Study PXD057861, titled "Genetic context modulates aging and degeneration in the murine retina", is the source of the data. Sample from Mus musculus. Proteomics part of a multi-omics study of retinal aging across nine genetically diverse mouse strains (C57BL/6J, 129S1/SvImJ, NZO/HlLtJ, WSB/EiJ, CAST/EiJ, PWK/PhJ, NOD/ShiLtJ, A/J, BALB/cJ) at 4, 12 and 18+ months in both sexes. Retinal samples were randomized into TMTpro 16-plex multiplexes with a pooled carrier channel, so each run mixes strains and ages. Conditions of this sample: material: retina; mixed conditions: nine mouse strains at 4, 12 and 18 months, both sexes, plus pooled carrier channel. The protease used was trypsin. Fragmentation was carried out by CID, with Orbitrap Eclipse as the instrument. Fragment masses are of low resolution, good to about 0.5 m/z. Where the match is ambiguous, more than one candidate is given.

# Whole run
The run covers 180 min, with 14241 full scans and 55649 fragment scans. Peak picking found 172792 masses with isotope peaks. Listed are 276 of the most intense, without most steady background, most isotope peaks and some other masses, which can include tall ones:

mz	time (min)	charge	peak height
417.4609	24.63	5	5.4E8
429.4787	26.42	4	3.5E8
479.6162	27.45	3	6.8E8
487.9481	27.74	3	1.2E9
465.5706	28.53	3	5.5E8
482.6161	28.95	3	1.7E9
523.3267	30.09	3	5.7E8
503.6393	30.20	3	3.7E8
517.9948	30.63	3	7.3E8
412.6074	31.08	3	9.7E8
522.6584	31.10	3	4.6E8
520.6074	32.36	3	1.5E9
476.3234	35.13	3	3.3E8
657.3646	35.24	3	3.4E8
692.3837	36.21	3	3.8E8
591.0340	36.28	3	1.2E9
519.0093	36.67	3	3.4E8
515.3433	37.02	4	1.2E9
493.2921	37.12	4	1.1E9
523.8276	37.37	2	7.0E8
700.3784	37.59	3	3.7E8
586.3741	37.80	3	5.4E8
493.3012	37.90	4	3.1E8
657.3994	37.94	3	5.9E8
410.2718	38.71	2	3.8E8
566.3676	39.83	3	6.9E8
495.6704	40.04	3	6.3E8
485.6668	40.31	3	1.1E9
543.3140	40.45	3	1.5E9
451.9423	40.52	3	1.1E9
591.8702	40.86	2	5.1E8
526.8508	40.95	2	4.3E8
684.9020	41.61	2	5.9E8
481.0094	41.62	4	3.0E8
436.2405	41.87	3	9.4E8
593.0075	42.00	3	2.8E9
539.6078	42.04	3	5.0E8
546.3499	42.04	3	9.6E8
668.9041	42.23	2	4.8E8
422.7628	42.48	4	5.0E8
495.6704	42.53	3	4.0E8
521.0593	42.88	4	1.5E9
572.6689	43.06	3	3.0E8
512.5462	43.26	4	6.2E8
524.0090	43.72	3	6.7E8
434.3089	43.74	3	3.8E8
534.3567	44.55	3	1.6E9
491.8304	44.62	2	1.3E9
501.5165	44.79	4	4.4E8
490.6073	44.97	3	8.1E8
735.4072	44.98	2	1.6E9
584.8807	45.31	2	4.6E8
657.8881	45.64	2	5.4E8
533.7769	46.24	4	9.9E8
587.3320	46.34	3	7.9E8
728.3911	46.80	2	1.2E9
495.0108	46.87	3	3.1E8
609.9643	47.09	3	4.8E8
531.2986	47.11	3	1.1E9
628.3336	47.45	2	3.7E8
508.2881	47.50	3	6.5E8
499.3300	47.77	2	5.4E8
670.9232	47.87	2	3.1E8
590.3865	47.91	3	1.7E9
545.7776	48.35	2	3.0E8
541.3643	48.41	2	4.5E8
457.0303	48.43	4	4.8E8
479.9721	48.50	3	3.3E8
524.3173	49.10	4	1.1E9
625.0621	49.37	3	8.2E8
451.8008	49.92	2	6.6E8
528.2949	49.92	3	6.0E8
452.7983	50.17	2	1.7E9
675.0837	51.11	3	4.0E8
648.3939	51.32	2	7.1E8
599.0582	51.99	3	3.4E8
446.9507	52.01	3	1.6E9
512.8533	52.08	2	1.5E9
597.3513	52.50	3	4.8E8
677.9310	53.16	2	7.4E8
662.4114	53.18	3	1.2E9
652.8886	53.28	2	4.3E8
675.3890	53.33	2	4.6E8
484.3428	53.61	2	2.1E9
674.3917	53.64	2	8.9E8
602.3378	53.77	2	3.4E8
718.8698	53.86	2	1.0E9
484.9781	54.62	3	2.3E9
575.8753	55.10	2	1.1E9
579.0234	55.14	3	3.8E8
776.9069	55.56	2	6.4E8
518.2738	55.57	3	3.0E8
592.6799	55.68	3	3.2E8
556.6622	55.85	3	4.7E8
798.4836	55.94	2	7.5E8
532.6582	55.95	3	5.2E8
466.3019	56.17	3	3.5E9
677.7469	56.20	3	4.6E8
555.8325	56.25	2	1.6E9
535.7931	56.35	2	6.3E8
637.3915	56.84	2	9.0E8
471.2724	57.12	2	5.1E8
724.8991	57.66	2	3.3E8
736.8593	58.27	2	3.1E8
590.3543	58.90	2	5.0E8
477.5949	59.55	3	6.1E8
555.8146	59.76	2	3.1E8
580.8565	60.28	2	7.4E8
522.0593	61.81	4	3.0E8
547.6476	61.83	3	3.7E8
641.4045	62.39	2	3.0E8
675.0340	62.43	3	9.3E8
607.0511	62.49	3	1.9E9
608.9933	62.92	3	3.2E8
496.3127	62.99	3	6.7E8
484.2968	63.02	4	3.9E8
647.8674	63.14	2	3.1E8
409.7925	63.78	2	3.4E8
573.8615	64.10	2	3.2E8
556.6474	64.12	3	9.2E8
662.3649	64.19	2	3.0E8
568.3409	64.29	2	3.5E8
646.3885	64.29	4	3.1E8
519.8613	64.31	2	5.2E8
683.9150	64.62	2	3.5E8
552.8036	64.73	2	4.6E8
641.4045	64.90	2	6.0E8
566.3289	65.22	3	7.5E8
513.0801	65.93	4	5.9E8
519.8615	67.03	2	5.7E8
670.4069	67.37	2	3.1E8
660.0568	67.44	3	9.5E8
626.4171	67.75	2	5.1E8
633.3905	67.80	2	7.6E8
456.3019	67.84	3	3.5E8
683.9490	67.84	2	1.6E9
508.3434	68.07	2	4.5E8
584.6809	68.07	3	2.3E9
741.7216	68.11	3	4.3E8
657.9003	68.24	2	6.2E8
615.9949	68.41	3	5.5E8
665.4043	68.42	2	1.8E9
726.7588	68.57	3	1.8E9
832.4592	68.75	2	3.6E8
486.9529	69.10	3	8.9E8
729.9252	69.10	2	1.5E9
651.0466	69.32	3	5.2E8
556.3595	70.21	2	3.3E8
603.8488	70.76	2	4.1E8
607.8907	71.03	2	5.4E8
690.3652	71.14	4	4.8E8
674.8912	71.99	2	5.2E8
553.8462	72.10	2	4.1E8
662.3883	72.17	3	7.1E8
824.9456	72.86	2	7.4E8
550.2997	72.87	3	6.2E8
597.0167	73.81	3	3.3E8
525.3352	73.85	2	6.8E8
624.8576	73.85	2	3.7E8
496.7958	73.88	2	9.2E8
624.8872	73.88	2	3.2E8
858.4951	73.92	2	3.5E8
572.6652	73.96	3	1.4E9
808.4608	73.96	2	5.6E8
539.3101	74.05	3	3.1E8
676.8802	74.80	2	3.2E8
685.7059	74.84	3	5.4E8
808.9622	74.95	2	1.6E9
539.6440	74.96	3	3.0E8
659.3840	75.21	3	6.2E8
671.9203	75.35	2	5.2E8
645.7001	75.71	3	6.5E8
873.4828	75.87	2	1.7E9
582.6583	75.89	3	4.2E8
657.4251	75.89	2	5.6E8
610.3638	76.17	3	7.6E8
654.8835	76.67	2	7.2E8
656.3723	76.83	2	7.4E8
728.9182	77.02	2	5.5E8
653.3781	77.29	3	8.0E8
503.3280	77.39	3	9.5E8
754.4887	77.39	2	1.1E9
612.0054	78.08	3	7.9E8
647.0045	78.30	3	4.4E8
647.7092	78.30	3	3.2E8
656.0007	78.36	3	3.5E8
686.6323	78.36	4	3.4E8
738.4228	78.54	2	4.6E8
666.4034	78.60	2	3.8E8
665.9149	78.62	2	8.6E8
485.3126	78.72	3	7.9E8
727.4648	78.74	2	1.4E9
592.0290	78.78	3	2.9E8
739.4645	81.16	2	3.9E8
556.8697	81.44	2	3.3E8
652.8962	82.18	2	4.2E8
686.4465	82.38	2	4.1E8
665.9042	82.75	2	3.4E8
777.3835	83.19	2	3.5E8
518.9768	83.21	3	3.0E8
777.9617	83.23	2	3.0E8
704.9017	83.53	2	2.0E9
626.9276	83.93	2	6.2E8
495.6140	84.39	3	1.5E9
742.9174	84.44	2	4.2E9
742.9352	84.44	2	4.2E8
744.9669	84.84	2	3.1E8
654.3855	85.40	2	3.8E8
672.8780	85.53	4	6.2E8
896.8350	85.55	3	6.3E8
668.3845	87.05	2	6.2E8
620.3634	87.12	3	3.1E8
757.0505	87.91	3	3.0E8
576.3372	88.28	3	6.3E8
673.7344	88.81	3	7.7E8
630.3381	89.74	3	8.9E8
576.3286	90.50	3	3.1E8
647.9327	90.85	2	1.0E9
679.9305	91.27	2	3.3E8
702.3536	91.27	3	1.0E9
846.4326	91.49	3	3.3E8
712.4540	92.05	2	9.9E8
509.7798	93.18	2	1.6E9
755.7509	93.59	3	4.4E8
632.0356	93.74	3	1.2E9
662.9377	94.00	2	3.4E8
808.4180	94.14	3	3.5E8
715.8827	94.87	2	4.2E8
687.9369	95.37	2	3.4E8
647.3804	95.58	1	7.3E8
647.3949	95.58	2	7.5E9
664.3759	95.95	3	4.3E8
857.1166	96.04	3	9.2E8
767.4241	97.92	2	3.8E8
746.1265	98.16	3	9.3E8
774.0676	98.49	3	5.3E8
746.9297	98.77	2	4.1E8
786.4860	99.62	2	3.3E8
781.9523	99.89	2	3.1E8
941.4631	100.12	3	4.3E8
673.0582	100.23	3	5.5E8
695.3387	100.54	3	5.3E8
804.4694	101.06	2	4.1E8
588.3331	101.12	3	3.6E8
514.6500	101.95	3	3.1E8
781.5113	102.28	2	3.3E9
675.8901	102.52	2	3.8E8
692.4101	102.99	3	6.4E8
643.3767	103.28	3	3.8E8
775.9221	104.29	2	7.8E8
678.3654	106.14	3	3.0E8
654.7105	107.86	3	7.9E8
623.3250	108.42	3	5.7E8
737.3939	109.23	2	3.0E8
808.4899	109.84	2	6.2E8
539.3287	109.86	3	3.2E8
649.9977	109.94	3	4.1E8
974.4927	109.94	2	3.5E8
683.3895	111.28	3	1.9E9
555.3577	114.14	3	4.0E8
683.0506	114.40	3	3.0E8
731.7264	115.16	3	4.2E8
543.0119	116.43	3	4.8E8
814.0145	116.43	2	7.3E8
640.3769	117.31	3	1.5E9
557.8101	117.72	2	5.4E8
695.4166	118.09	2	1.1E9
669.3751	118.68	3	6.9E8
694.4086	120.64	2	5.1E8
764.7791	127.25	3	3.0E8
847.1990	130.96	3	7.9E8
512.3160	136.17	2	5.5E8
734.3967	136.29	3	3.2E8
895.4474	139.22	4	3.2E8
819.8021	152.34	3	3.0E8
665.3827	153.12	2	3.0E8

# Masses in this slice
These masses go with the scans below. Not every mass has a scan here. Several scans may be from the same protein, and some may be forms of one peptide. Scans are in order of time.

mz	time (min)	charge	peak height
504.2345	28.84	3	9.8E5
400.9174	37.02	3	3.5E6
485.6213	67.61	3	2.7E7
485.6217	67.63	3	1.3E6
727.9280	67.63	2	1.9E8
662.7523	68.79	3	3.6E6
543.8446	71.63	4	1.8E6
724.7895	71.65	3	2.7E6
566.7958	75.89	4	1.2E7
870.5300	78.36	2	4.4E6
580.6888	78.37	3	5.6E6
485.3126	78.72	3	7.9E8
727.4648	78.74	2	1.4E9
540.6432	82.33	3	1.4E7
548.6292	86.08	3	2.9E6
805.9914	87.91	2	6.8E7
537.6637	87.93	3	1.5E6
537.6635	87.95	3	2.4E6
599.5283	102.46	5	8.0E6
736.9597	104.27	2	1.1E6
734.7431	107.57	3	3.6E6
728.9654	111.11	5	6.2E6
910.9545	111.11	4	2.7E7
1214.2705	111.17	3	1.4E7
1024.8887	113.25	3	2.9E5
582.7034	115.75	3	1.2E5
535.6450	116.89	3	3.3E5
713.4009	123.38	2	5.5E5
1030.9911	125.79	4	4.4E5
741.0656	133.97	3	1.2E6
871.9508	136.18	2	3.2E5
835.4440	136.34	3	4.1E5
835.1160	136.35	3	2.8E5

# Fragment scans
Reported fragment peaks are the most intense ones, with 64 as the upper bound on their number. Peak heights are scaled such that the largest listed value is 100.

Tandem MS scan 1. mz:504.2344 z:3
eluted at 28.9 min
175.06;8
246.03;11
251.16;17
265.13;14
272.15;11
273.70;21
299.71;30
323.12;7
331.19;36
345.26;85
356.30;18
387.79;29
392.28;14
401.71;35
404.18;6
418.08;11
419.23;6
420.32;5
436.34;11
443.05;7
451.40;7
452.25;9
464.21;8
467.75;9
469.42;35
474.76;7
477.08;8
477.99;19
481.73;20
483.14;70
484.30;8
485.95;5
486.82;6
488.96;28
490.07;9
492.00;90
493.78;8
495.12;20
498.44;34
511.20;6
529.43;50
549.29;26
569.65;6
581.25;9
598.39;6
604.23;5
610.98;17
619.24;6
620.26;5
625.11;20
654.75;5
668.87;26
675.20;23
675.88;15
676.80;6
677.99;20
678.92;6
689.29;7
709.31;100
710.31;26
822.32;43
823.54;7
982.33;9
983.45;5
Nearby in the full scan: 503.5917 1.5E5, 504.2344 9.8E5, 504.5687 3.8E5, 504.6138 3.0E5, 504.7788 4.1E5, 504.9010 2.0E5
Rank 1: (tmtpro)-SHC(cam)IC(cam)MNER (99%)
Protein: Alpha-2-macroglobulin-P (A2m, Q6GQT1)
Peak annotations: 175.06 is y1, 418.08 is y3, 549.29 is y4, 709.31 is y5, 822.32 is y6, 982.33 is y7, 492.00 is y7^2+, 392.28 is b1, 529.43 is b2, 265.13 is b2^2+, 689.29 is b3, 345.26 is b3^2+, 401.71 is b4^2+, 481.73 is b5^2+, 604.23 is b7^2+, 668.87 is b8^2+, 498.44 is prec-18^3+, 710.31 is y5 iso1, 983.45 is y7 iso1

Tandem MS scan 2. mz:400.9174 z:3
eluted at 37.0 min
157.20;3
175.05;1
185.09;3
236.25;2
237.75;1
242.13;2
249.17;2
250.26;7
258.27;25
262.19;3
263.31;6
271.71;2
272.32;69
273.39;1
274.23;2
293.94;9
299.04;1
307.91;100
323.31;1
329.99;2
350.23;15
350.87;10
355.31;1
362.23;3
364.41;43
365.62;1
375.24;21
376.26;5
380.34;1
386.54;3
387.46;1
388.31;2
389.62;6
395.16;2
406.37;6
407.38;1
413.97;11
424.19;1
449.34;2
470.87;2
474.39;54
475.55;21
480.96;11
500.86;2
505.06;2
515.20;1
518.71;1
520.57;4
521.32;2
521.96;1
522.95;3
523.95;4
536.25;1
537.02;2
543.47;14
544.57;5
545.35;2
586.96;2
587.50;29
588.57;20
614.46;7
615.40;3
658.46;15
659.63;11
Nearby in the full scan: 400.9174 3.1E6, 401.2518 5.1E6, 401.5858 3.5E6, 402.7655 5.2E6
Rank 1: (tmtpro)-THAIVISR (99%)
Protein: Secernin-1 (Scrn1, Q9CZC8)
Peak annotations: 262.19 is y2, 375.24 is y3, 474.39 is y4, 587.50 is y5, 658.46 is y6, 406.37 is b1, 543.47 is b2, 272.32 is b2^2+, 614.46 is b3, 307.91 is b3^2+, 364.41 is b4^2+, 413.97 is b5^2+, 157.20 is y1-18, 376.26 is y3 iso1, 407.38 is b1 iso1, 475.55 is y4 iso1, 544.57 is b2 iso1, 615.40 is b3 iso1

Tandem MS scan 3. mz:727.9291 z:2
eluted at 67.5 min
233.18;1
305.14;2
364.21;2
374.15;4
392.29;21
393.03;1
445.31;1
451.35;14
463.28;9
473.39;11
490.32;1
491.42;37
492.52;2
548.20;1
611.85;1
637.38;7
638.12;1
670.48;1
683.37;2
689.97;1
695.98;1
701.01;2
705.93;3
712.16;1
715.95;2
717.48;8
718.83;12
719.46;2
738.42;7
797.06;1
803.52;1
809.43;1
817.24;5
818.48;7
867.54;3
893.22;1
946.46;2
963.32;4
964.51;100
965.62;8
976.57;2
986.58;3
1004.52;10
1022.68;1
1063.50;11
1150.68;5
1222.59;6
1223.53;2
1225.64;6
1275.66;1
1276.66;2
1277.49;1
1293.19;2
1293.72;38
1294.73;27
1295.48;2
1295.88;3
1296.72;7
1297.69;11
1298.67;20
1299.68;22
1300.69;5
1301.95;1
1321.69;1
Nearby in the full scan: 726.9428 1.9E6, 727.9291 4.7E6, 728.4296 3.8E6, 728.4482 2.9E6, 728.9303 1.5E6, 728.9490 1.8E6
Rank 1: (tmtpro)-SVPETWK(tmtpro) (99%)
Protein: Peripherin-2 (Prph2, P15499)
Peak annotations: 451.35 is y1, 637.38 is y2, 738.42 is y3, 867.54 is y4, 964.51 is y5, 1063.50 is y6, 392.29 is b1, 491.42 is b2, 717.48 is b4, 818.48 is b5, 1004.52 is b6, 946.46 is y5-18, 473.39 is b2-18, 986.58 is b6-18, 364.21 is a1, 463.28 is a2, 976.57 is a6, 718.83 is prec-18^2+, 492.52 is b2 iso1, 965.62 is y5 iso1

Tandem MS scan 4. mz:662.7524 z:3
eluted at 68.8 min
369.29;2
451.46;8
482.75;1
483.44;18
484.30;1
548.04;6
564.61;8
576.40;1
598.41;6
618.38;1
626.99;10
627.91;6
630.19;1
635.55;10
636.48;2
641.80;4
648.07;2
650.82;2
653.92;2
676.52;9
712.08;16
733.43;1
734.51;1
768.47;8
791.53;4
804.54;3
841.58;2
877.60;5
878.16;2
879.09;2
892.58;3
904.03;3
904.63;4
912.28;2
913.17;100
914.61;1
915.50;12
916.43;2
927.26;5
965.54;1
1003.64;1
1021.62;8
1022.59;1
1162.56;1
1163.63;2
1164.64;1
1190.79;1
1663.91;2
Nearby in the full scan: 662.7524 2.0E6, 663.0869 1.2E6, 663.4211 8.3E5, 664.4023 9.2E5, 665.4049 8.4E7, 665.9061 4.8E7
Rank 1: (tmtpro)-K(tmtpro)LDETGVALK(tmtpro) (99%)
Protein: DNA topoisomerase 2-beta (Top2b, Q64511)
Peak annotations: 451.46 is y1, 564.61 is y2, 635.55 is y3, 791.53 is y5, 892.58 is y6, 1021.62 is y7, 483.44 is b3^2+, 548.04 is b4^2+, 598.41 is b5^2+, 626.99 is b6^2+, 676.52 is b7^2+, 712.08 is b8^2+, 768.47 is b9^2+, 636.48 is y3 iso1, 1022.59 is y7 iso1

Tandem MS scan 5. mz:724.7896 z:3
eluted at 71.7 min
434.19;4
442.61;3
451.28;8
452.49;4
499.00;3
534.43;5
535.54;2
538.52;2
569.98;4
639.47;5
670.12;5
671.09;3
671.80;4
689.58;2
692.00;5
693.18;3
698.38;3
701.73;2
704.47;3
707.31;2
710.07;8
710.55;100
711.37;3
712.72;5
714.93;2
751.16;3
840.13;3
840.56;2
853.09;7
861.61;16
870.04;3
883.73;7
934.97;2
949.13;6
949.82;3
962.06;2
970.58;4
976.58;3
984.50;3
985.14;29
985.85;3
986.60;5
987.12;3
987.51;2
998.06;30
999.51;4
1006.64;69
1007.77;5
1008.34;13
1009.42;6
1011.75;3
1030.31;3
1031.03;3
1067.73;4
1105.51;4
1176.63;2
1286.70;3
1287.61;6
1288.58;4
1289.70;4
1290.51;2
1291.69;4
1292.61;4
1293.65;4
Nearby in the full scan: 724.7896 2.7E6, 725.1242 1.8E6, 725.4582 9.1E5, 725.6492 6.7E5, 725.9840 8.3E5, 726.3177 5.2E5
Rank 1: (tmtpro)-ER(cit)SGVSLAALK(tmtpro)K(tmtpro) (85%)
Protein: Histone H1.4 (H1-4, P43274) (or a close relative)
Peak annotations: 451.28 is y1, 883.73 is y2, 1067.73 is y4, 670.12 is y7^2+, 870.04 is y11^2+, 1105.51 is b8, 1176.63 is b9, 861.61 is b11^2+, 710.55 is y8-18^2+

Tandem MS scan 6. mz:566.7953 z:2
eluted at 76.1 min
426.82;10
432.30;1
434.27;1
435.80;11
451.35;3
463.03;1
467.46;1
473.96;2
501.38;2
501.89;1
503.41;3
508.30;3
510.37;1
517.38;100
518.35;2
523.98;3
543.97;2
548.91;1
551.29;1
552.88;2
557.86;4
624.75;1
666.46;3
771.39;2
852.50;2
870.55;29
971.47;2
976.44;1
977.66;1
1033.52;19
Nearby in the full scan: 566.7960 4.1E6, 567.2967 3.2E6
Rank 1: unknown

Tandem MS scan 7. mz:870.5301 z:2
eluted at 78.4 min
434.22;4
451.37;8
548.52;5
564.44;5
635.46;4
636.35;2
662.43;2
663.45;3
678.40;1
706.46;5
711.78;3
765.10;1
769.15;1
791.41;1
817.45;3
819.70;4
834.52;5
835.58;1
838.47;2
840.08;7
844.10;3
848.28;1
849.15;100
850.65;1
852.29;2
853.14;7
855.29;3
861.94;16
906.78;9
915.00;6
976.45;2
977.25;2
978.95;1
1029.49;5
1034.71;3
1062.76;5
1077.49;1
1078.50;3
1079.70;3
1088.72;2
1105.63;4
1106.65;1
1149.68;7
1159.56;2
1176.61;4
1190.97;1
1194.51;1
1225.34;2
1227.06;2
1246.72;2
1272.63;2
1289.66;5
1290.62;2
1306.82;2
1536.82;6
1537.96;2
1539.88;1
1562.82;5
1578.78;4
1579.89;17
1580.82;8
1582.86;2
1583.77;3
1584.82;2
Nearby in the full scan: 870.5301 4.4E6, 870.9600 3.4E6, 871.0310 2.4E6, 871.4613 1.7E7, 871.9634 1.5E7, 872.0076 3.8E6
Against scan 5, the neutral mass is about 432.30 Da lighter. Shared peaks include scan 5's b8, b9 and y1. Moved by the same mass: that scan's y4 to 635.46 (y3 here).
Rank 1: (tmtpro)-ER(cit)SGVSLAALK(tmtpro) (90%)
Protein: Histone H1.4 (H1-4, P43274) (or a close relative)
Peak annotations: 451.37 is y1, 564.44 is y2, 635.46 is y3, 706.46 is y4, 819.70 is y5, 906.78 is y6, 1062.76 is y8, 1149.68 is y9, 834.52 is b5, 1034.71 is b7, 1105.63 is b8, 1176.61 is b9, 1289.66 is b10, 817.45 is b5-17, 1088.72 is b8-17, 1272.63 is b10-17, 636.35 is y3 iso1, 835.58 is b5 iso1, 1106.65 is b8 iso1, 1290.62 is b10 iso1

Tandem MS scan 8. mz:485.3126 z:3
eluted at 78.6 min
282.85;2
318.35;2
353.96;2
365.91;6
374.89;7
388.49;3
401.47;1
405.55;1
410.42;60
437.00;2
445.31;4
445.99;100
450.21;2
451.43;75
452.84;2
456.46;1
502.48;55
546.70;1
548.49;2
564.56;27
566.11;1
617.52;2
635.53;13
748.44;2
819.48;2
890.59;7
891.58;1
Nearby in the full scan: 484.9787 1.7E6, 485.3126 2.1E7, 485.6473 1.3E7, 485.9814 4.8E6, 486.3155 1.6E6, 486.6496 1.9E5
Relative to scan 7, this peptide measures about 286.13 Da lighter. Recurring here: that scan's y1 and y2. Moved by the same mass: that scan's b5 to 548.49 (b3 here), b7 to 748.44 (b5 here), b9 to 890.59 (b7 here).
Rank 1: (tmtpro)-SGVSLAALK(tmtpro) (99%)
Protein: Histone H1.4 (H1-4, P43274) (or a close relative)
Peak annotations: 451.43 is y1, 564.56 is y2, 548.49 is b3, 748.44 is b5, 374.89 is b5^2+, 890.59 is b7, 445.99 is b7^2+, 502.48 is b8^2+, 365.91 is b5-18^2+, 437.00 is b7-18^2+, 410.42 is y5^2+ or b6^2+, 635.53 is y3 or b4, 891.58 is b7 iso1

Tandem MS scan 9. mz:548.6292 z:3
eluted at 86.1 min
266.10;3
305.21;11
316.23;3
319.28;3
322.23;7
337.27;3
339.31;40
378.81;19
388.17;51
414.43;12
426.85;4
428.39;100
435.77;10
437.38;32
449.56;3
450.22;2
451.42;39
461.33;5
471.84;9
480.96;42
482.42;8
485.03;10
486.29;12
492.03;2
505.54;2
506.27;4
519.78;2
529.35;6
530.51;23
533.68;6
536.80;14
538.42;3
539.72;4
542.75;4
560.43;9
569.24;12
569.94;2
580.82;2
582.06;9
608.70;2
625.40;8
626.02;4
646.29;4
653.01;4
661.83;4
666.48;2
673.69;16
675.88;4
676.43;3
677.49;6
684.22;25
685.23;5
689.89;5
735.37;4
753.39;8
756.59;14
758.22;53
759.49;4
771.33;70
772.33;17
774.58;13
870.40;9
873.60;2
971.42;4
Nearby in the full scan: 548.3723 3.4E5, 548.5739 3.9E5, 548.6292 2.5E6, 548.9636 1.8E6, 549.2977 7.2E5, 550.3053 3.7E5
Rank 1: (tmtpro)-VGVLTVSDSC(cam)FR (99%)
Protein: Gephyrin (Gphn, Q8BUV3)
Peak annotations: 322.23 is y2, 569.24 is y4, 684.22 is y5, 771.33 is y6, 870.40 is y7, 435.77 is y7^2+, 971.42 is y8, 486.29 is y8^2+, 461.33 is b2, 560.43 is b3, 774.58 is b5, 873.60 is b6, 437.38 is b6^2+, 480.96 is b7^2+, 538.42 is b8^2+, 582.06 is b9^2+, 661.83 is b10^2+, 735.37 is b11^2+, 305.21 is y2-17, 756.59 is b5-18, 428.39 is b6-18^2+, 471.84 is b7-18^2+, 529.35 is b8-18^2+, 685.23 is y5 iso1, 772.33 is y6 iso1

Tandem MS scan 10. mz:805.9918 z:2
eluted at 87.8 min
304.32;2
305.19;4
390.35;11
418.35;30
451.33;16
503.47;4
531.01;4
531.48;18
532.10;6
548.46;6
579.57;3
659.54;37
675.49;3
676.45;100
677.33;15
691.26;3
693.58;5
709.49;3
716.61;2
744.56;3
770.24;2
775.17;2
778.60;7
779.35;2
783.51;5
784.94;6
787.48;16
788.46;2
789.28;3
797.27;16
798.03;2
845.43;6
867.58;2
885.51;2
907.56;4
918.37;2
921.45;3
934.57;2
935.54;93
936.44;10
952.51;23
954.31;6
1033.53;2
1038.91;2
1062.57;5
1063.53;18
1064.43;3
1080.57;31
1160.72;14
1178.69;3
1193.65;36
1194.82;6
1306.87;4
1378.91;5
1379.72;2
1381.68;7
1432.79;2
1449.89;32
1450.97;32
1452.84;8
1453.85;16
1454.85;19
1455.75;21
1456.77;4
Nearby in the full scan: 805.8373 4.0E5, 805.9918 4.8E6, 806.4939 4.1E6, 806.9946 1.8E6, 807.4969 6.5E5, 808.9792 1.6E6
Rank 1: (tmtpro)-LIQFEPQK(tmtpro) (99%)
Protein: Recoverin (Rcvrn, P34057)
Peak annotations: 451.33 is y1, 676.45 is y3, 952.51 is y5, 1080.57 is y6, 1193.65 is y7, 418.35 is b1, 531.48 is b2, 659.54 is b3, 935.54 is b5, 1160.72 is b7, 787.48 is y4-18, 934.57 is y5-18, 1062.57 is y6-18, 1063.53 is y6-17, 390.35 is a1, 503.47 is a2, 778.60 is a4, 907.56 is a5, 797.27 is prec-18^2+, 677.33 is y3 iso1, 936.44 is b5 iso1, 1064.43 is y6-17 iso1, 1194.82 is y7 iso1

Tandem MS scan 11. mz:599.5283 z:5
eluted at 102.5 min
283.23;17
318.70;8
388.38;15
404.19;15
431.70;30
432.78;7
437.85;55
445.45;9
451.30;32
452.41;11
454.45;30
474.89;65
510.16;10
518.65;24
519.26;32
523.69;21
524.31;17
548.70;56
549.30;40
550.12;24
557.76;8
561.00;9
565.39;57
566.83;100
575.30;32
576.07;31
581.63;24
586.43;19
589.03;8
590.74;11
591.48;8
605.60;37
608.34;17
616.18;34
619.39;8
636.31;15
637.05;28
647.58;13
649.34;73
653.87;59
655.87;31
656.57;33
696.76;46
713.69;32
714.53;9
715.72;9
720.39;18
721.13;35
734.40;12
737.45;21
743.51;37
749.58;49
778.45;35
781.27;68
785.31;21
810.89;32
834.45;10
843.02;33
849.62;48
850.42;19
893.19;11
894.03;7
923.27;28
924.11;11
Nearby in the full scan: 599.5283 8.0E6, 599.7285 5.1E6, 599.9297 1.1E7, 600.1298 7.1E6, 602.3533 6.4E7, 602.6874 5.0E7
Rank 1: (tmtpro)-EDDK(tmtpro)LTEEEFIEGTLANK(tmtpro) (99%)
Protein: Recoverin (Rcvrn, P34057)
Peak annotations: 451.30 is y1, 565.39 is y2, 283.23 is y2^2+, 318.70 is y3^2+, 749.58 is y4, 454.45 is y6^2+, 649.34 is y9^2+, 713.69 is y10^2+, 893.19 is y13^2+, 549.30 is b2, 605.60 is b5^2+, 655.87 is b6^2+, 720.39 is b7^2+, 849.62 is b9^2+, 923.27 is b10^2+, 619.39 is y3-17, 636.31 is y3 or a3, 452.41 is y1 iso1

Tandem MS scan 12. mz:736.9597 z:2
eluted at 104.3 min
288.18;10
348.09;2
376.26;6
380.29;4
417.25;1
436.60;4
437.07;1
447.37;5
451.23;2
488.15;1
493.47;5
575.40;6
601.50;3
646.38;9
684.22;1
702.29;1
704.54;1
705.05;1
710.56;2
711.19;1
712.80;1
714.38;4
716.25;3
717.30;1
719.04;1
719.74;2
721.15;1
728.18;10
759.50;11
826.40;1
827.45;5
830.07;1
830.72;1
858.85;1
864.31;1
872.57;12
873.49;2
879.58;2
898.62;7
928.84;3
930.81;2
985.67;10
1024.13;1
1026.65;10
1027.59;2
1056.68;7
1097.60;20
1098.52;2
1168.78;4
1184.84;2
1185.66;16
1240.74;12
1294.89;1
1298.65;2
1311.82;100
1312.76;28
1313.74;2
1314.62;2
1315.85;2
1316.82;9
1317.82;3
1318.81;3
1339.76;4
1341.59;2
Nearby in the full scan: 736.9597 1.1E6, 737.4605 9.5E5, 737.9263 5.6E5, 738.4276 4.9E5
Rank 1: (tmtpro)-AAQALLLAELR (99%)
Protein: WD repeat-containing protein 7 (Wdr7, Q920I9)
Peak annotations: 288.18 is y2, 417.25 is y3, 601.50 is y5, 714.38 is y6, 827.45 is y7, 898.62 is y8, 1026.65 is y9, 1097.60 is y10, 376.26 is b1, 447.37 is b2, 575.40 is b3, 646.38 is b4, 759.50 is b5, 872.57 is b6, 985.67 is b7, 1056.68 is b8, 1185.66 is b9, 1168.78 is b9-17, 728.18 is prec-18^2+, 873.49 is b6 iso1, 1027.59 is y9 iso1, 1098.52 is y10 iso1

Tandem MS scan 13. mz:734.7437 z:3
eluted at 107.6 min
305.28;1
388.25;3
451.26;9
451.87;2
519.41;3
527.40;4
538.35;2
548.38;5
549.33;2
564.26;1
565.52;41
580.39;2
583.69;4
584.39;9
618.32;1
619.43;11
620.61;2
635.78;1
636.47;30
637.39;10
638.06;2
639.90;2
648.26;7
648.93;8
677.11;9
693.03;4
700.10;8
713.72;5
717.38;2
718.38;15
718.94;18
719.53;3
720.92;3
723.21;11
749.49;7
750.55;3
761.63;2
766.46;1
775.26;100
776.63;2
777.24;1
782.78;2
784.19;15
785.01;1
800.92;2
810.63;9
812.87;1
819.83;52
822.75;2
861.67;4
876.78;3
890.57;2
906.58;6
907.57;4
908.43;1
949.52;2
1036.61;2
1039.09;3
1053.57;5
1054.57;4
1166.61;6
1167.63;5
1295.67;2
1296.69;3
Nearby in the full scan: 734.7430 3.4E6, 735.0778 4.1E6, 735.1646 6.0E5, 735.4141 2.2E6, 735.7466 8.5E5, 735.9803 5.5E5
Compared with scan 11, this peptide measures about 791.40 Da lighter. Recurring here: scan 11's y1, y2, y4 and y10^2+.
Rank 1: (tmtpro)-LTEEEFIEGTLANK(tmtpro) (99%)
Protein: Recoverin (Rcvrn, P34057)
Peak annotations: 451.26 is y1, 565.52 is y2, 636.47 is y3, 749.49 is y4, 1036.61 is y7, 1296.69 is y9, 713.72 is y10^2+, 519.41 is b2, 906.58 is b5, 1053.57 is b6, 1166.61 is b7, 1295.67 is b8, 677.11 is b9^2+, 784.19 is b11^2+, 819.83 is b12^2+, 548.38 is y2-17, 619.43 is y3-17, 890.57 is y6-17, 718.38 is b10-18^2+, 775.26 is b11-18^2+, 810.63 is b12-18^2+, 549.33 is y2-17 iso1, 620.61 is y3-17 iso1, 637.39 is y3 iso1, 750.55 is y4 iso1, 1054.57 is b6 iso1, 1167.63 is b7 iso1

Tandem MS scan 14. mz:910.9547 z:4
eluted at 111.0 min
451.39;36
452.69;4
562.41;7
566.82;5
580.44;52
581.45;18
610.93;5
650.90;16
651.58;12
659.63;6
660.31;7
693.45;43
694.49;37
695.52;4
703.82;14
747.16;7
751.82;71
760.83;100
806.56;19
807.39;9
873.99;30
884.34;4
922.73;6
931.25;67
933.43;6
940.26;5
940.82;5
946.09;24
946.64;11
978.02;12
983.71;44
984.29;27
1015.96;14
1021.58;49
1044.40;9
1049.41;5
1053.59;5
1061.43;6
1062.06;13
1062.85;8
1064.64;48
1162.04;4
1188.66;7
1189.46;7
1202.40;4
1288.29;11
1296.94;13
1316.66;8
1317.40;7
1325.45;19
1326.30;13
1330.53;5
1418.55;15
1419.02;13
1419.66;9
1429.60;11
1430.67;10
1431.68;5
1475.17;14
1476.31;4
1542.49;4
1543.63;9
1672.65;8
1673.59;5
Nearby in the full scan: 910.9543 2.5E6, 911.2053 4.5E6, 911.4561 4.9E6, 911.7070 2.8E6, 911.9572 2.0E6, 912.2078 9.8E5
Rank 1: (tmtpro)-YLHTALESVSNPEDPEC(cam)ESEGWLLEK(tmtpro) (99%)
Protein: Peripherin-2 (Prph2, P15499)
Peak annotations: 451.39 is y1, 580.44 is y2, 693.45 is y3, 806.56 is y4, 1061.43 is y15^2+, 1162.04 is y17^2+, 566.82 is b7^2+, 703.82 is b10^2+, 760.83 is b11^2+, 931.25 is b14^2+, 1044.40 is b16^2+, 1188.66 is b18^2+, 1296.94 is b20^2+, 1325.45 is b21^2+, 1418.55 is b22^2+, 1475.17 is b23^2+, 562.41 is y2-18, 650.90 is b9-18^2+, 807.39 is y4 iso1

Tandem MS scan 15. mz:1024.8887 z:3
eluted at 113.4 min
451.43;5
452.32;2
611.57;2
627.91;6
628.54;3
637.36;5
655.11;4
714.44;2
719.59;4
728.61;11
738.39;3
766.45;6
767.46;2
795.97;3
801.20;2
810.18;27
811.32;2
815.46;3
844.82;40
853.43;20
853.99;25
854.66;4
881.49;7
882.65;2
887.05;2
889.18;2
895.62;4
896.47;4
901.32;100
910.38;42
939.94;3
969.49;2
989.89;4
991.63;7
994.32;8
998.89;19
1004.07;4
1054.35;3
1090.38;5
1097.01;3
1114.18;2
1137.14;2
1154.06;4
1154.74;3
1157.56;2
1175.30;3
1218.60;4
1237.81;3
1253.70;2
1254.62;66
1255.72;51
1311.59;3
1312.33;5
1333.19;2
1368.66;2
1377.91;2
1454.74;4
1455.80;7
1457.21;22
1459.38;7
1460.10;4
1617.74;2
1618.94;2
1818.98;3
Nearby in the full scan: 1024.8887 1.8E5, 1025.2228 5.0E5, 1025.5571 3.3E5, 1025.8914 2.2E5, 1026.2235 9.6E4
Rank 1: (tmtpro)-NK(tmtpro)QELSFYSIPEFDEWK(tmtpro) (99%)
Protein: DNA topoisomerase 2-beta (Top2b, Q64511)
Peak annotations: 451.43 is y1, 637.36 is y2, 766.45 is y3, 881.49 is y4, 1157.56 is y6, 1254.62 is y7, 627.91 is y7^2+, 1454.74 is y9, 1617.74 is y10, 611.57 is b5^2+, 1455.80 is b7, 728.61 is b7^2+, 1618.94 is b8, 810.18 is b8^2+, 853.43 is b9^2+, 1818.98 is b10, 910.38 is b10^2+, 1154.06 is b14^2+, 1218.60 is b15^2+, 1311.59 is b16^2+, 844.82 is b9-18^2+ or b9-17^2+, 452.32 is y1 iso1, 767.46 is y3 iso1, 882.65 is y4 iso1, 1255.72 is y7 iso1

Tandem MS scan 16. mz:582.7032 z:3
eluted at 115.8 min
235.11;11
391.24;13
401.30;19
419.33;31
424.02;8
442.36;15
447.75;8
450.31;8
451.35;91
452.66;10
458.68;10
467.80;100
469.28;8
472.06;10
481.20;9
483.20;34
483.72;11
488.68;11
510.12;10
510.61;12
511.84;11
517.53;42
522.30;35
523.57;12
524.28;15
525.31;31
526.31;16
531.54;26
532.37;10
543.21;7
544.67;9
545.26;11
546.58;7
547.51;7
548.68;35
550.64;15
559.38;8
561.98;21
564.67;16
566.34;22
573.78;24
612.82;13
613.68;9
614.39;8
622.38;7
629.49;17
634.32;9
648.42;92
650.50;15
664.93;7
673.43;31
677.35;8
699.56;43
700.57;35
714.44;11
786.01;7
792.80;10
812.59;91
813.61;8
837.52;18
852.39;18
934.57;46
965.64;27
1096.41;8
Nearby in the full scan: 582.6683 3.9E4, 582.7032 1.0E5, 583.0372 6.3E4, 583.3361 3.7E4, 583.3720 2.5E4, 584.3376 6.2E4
Rank 1: (tmtpro)-ILPALPHAIDLLR (99%)
Protein: Gephyrin (Gphn, Q8BUV3)
Peak annotations: 401.30 is y3, 629.49 is y5, 837.52 is y7, 419.33 is y7^2+, 934.57 is y8, 467.80 is y8^2+, 531.54 is b2, 699.56 is b4, 812.59 is b5, 559.38 is b8^2+, 673.43 is b10^2+, 524.28 is y9^2+ or b7^2+, 532.37 is b2 iso1, 813.61 is b5 iso1

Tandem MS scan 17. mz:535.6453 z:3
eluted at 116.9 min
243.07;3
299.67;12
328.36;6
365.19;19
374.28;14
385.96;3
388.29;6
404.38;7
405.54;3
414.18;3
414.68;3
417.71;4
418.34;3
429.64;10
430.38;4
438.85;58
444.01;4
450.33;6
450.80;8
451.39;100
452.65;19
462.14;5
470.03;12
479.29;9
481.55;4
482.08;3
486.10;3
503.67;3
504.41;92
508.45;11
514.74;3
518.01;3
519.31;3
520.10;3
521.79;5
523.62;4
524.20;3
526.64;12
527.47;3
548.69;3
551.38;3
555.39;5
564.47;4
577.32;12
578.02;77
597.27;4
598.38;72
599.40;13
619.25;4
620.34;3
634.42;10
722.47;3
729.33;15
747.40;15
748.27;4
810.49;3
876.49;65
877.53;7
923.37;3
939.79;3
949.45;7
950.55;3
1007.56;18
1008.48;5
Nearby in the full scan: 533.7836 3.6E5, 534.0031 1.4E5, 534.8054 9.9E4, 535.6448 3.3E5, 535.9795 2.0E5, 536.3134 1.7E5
Rank 1: (tmtpro)-DTLLEMFK(tmtpro) (98%)
Protein: Threonine--tRNA ligase 2, cytoplasmic (Tars3, Q8BLY2)
Peak annotations: 451.39 is y1, 598.38 is y2, 299.67 is y2^2+, 729.33 is y3, 634.42 is b3, 747.40 is b4, 374.28 is b4^2+, 876.49 is b5, 438.85 is b5^2+, 1007.56 is b6, 504.41 is b6^2+, 578.02 is b7^2+, 365.19 is y3^2+ or b4-18^2+, 429.64 is y4^2+ or b5-18^2+, 599.40 is y2 iso1, 748.27 is b4 iso1, 877.53 is b5 iso1, 1008.48 is b6 iso1

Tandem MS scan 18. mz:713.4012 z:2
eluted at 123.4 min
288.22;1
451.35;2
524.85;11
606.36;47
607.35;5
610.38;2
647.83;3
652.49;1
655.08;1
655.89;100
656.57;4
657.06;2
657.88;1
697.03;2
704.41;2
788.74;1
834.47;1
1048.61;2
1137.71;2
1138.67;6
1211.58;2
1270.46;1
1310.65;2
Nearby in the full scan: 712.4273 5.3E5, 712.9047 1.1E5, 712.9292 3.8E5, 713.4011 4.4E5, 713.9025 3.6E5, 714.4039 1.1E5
Rank 1: (tmtpro)-YGPIVDVYVP (90%)
Protein: Serine/arginine-rich splicing factor 10 (Srsf10, Q9R0U0)
Peak annotations: 834.47 is b5, 1048.61 is b7, 524.85 is b7^2+, 1211.58 is b8, 1310.65 is b9, 704.41 is prec-18^2+

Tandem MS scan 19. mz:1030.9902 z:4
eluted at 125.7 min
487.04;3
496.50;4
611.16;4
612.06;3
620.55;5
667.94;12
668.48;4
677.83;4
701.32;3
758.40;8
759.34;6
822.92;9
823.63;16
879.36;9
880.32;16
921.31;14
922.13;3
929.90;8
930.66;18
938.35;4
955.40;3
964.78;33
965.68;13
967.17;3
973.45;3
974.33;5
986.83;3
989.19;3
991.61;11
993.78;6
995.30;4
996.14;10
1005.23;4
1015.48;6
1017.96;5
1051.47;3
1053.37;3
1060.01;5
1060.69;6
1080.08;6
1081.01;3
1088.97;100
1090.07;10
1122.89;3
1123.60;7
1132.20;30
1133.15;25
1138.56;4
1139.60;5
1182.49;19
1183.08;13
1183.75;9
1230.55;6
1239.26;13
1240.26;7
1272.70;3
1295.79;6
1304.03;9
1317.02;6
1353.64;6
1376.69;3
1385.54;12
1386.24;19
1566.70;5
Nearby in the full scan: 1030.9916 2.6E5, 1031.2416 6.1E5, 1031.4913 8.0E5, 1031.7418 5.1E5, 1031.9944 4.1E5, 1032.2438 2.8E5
Rank 1: (tmtpro)-SGQNNSVFTLYELTSGEDTEDEEFHGLDEATLLR (90%)
Protein: Vacuolar protein-sorting-associated protein 25 (Vps25, Q9CQ80)
Peak annotations: 930.66 is y8, 1060.01 is y18^2+, 1088.97 is y19^2+, 1132.20 is y20^2+, 1304.03 is y23^2+, 1385.54 is y24^2+, 991.61 is b7, 1138.56 is b8, 964.78 is b15-18^2+, 822.92 is y14^2+ or b12^2+, 1182.49 is y21^2+ or y31^3+, 1239.26 is y22^2+ or b20^2+

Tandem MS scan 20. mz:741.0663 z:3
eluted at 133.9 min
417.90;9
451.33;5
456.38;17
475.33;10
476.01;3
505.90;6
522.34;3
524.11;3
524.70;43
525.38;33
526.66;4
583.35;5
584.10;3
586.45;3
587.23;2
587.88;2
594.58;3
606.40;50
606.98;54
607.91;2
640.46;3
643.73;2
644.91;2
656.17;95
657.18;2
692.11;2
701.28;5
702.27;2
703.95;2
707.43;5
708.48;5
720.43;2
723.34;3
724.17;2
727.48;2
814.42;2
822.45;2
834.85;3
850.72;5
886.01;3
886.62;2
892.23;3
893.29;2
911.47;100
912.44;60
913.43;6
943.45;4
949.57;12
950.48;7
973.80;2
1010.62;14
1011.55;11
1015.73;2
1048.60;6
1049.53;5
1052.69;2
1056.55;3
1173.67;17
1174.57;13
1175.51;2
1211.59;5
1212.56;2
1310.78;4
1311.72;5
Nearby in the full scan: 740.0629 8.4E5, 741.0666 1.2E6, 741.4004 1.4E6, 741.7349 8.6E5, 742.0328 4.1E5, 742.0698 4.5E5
Compared with scan 18, the neutral mass is about 795.39 Da heavier. Recurring here: that scan's b7, b8 and b9.
Rank 1: (tmtpro)-YGPIVDVYVPLDFYTR (99%)
Protein: Serine/arginine-rich splicing factor 10 (Srsf10, Q9R0U0)
Peak annotations: 586.45 is y4, 701.28 is y5, 814.42 is y6, 911.47 is y7, 456.38 is y7^2+, 1010.62 is y8, 505.90 is y8^2+, 1173.67 is y9, 525.38 is b2, 417.90 is b5^2+, 949.57 is b6, 475.33 is b6^2+, 1048.60 is b7, 1211.59 is b8, 606.40 is b8^2+, 1310.78 is b9, 656.17 is b9^2+, 702.27 is y5 iso1, 912.44 is y7 iso1, 950.48 is b6 iso1, 1011.55 is y8 iso1, 1049.53 is b7 iso1, 1174.57 is y9 iso1, 1212.56 is b8 iso1

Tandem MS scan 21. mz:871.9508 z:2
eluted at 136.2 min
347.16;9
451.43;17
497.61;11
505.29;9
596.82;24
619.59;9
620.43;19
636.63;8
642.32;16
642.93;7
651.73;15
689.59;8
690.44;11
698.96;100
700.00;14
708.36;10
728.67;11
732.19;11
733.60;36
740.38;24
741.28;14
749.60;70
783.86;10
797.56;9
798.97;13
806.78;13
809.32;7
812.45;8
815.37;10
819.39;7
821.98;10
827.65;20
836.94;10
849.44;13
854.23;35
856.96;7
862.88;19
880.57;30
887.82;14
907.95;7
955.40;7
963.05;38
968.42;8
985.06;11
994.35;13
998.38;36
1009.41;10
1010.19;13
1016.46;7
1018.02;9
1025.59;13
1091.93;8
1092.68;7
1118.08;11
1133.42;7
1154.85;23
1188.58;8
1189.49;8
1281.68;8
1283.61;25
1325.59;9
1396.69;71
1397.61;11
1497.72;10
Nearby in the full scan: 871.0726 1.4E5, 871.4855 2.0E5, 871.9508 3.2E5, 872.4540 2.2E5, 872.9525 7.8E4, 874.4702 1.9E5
Rank 1: (tmtpro)-SLDLFNC(cam)EITNL (99%)
Protein: Acidic leucine-rich nuclear phosphoprotein 32 family member E (Anp32e, P97822)
Peak annotations: 347.16 is y3, 749.60 is y6, 505.29 is b2, 620.43 is b3, 733.60 is b4, 880.57 is b5, 1283.61 is b8, 1396.69 is b9, 1497.72 is b10, 862.88 is prec-18^2+, 1397.61 is b9 iso1

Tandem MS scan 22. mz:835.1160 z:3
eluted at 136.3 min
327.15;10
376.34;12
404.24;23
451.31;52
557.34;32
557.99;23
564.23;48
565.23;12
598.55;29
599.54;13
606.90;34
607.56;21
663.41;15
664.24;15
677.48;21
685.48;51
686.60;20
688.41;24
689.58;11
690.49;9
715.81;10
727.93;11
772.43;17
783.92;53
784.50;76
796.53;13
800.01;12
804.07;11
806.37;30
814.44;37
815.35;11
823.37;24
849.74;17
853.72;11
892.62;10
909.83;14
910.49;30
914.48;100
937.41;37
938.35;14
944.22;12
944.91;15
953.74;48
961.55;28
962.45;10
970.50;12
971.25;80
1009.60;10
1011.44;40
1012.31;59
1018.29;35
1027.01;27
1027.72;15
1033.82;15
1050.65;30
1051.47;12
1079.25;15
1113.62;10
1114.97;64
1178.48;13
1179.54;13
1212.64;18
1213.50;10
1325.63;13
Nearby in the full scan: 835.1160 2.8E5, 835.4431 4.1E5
Rank 1: (tmtpro)-AAQLPNDVVLQIMELC(cam)GATR (99%)
Protein: RalBP1-associated Eps domain-containing protein 1 (Reps1, O54916)
Peak annotations: 404.24 is y4, 564.23 is y5, 806.37 is y7, 937.41 is y8, 1178.48 is y10, 376.34 is b1, 688.41 is b4, 1113.62 is b8, 1212.64 is b9, 1325.63 is b10, 663.41 is b10^2+, 783.92 is b12^2+, 849.74 is b13^2+, 914.48 is b14^2+, 970.50 is b15^2+, 1050.65 is b16^2+, 1079.25 is b17^2+, 1114.97 is b18^2+, 961.55 is b15-18^2+, 557.34 is b3-18 or b8^2+, 565.23 is y5 iso1, 689.58 is b4 iso1, 938.35 is y8 iso1, 1213.50 is b9 iso1

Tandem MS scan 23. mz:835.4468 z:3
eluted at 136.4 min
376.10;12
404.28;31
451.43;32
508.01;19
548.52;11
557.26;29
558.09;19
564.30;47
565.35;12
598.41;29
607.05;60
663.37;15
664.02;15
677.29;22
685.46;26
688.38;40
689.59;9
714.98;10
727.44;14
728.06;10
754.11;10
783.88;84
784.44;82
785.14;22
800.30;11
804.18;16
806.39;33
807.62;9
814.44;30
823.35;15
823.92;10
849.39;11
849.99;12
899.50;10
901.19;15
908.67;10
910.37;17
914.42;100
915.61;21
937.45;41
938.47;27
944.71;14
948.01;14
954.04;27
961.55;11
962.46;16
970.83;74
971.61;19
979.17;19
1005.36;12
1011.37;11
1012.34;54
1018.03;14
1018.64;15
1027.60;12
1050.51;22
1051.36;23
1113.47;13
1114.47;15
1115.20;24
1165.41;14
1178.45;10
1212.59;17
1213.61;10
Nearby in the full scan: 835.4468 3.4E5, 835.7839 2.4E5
Rank 1: (tmtpro)-AAQLPNDVVLQIMELC(cam)GATR selected as M+1 (60%) or (tmtpro)-AAQLPNDVVLQ(deam)IMELC(cam)GATR (15%) or (tmtpro)-AAQLPN(deam)DVVLQIMELC(cam)GATR (10%)
Protein: RalBP1-associated Eps domain-containing protein 1 (Reps1, O54916)
Peak annotations for the leading candidate: 404.28 is y4, 564.30 is y5, 677.29 is y6, 806.39 is y7, 937.45 is y8, 1050.51 is y9, 908.67 is y16^2+, 688.38 is b4, 899.50 is b6, 607.05 is b9^2+, 663.37 is b10^2+, 727.44 is b11^2+, 783.88 is b12^2+, 849.39 is b13^2+, 914.42 is b14^2+, 970.83 is b15^2+, 1165.41 is b19^2+, 961.55 is b15-18^2+, 565.35 is y5 iso1, 938.47 is y8 iso1

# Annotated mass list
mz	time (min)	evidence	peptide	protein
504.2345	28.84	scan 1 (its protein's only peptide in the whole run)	(tmtpro)-SHC(cam)IC(cam)MNER	A2m (rests on one peptide)
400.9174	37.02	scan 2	(tmtpro)-THAIVISR	Scrn1
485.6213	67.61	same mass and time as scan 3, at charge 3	(tmtpro)-SVPETWK(tmtpro)	Prph2
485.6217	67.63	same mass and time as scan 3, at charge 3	(tmtpro)-SVPETWK(tmtpro)	Prph2
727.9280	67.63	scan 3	(tmtpro)-SVPETWK(tmtpro)	Prph2
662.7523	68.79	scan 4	(tmtpro)-K(tmtpro)LDETGVALK(tmtpro)	Top2b
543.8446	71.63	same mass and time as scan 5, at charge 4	(tmtpro)-ER(cit)SGVSLAALK(tmtpro)K(tmtpro)	H1-4 (or a close relative)
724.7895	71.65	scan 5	(tmtpro)-ER(cit)SGVSLAALK(tmtpro)K(tmtpro)	H1-4 (or a close relative)
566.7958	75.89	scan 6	unlabelled	-
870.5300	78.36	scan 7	(tmtpro)-ER(cit)SGVSLAALK(tmtpro)	H1-4 (or a close relative)
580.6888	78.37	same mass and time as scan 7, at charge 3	(tmtpro)-ER(cit)SGVSLAALK(tmtpro)	H1-4 (or a close relative)
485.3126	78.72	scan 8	(tmtpro)-SGVSLAALK(tmtpro)	H1-4 (or a close relative)
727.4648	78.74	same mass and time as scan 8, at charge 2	(tmtpro)-SGVSLAALK(tmtpro)	H1-4 (or a close relative)
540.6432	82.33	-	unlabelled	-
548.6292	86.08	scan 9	(tmtpro)-VGVLTVSDSC(cam)FR	Gphn
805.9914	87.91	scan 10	(tmtpro)-LIQFEPQK(tmtpro)	Rcvrn
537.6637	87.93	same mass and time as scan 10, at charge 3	(tmtpro)-LIQFEPQK(tmtpro)	Rcvrn
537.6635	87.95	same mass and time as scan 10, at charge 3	(tmtpro)-LIQFEPQK(tmtpro)	Rcvrn
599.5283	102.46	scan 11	(tmtpro)-EDDK(tmtpro)LTEEEFIEGTLANK(tmtpro)	Rcvrn
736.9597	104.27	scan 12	(tmtpro)-AAQALLLAELR	Wdr7
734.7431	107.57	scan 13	(tmtpro)-LTEEEFIEGTLANK(tmtpro)	Rcvrn
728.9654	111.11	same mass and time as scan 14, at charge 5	(tmtpro)-YLHTALESVSNPEDPEC(cam)ESEGWLLEK(tmtpro)	Prph2
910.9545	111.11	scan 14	(tmtpro)-YLHTALESVSNPEDPEC(cam)ESEGWLLEK(tmtpro)	Prph2
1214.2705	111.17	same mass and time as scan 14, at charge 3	(tmtpro)-YLHTALESVSNPEDPEC(cam)ESEGWLLEK(tmtpro)	Prph2
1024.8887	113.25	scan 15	(tmtpro)-NK(tmtpro)QELSFYSIPEFDEWK(tmtpro)	Top2b
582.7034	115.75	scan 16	(tmtpro)-ILPALPHAIDLLR	Gphn
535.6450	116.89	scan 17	(tmtpro)-DTLLEMFK(tmtpro)	Tars3
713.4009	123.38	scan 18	(tmtpro)-YGPIVDVYVP	Srsf10
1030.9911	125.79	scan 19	(tmtpro)-SGQNNSVFTLYELTSGEDTEDEEFHGLDEATLLR	Vps25
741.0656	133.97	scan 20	(tmtpro)-YGPIVDVYVPLDFYTR	Srsf10
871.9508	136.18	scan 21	(tmtpro)-SLDLFNC(cam)EITNL	Anp32e
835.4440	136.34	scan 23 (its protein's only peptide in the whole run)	(tmtpro)-AAQLPNDVVLQIMELC(cam)GATR selected as M+1 (modification uncertain)	Reps1 (rests on one peptide)
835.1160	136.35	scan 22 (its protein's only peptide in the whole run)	(tmtpro)-AAQLPNDVVLQIMELC(cam)GATR	Reps1 (rests on one peptide)

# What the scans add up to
- Scans 3 and 14: 2 peptides of Peripherin-2 (Prph2, P15499). These scans cover residues 285-317 of its 346 residues.
- Scans 4 and 15: 2 peptides of DNA topoisomerase 2-beta (Top2b, Q64511). These scans cover residues 287-296 and 592-608 of its 1612 residues.
- Scans 5, 7 and 8: 3 peptides of Histone H1.4 (H1-4, P43274). These scans cover residues 53-64 of its 219 residues. Each could also come from a close relative.
- Scans 9 and 16: 2 peptides of Gephyrin (Gphn, Q8BUV3). These scans cover residues 17-28 and 158-170 of its 769 residues.
- Scans 10, 11 and 13: 3 peptides of Recoverin (Rcvrn, P34057). These scans cover residues 163-180 and 185-192 of its 202 residues.
- Scans 18 and 20: 2 peptides of Serine/arginine-rich splicing factor 10 (Srsf10, Q9R0U0). These scans cover residues 33-48 of its 262 residues.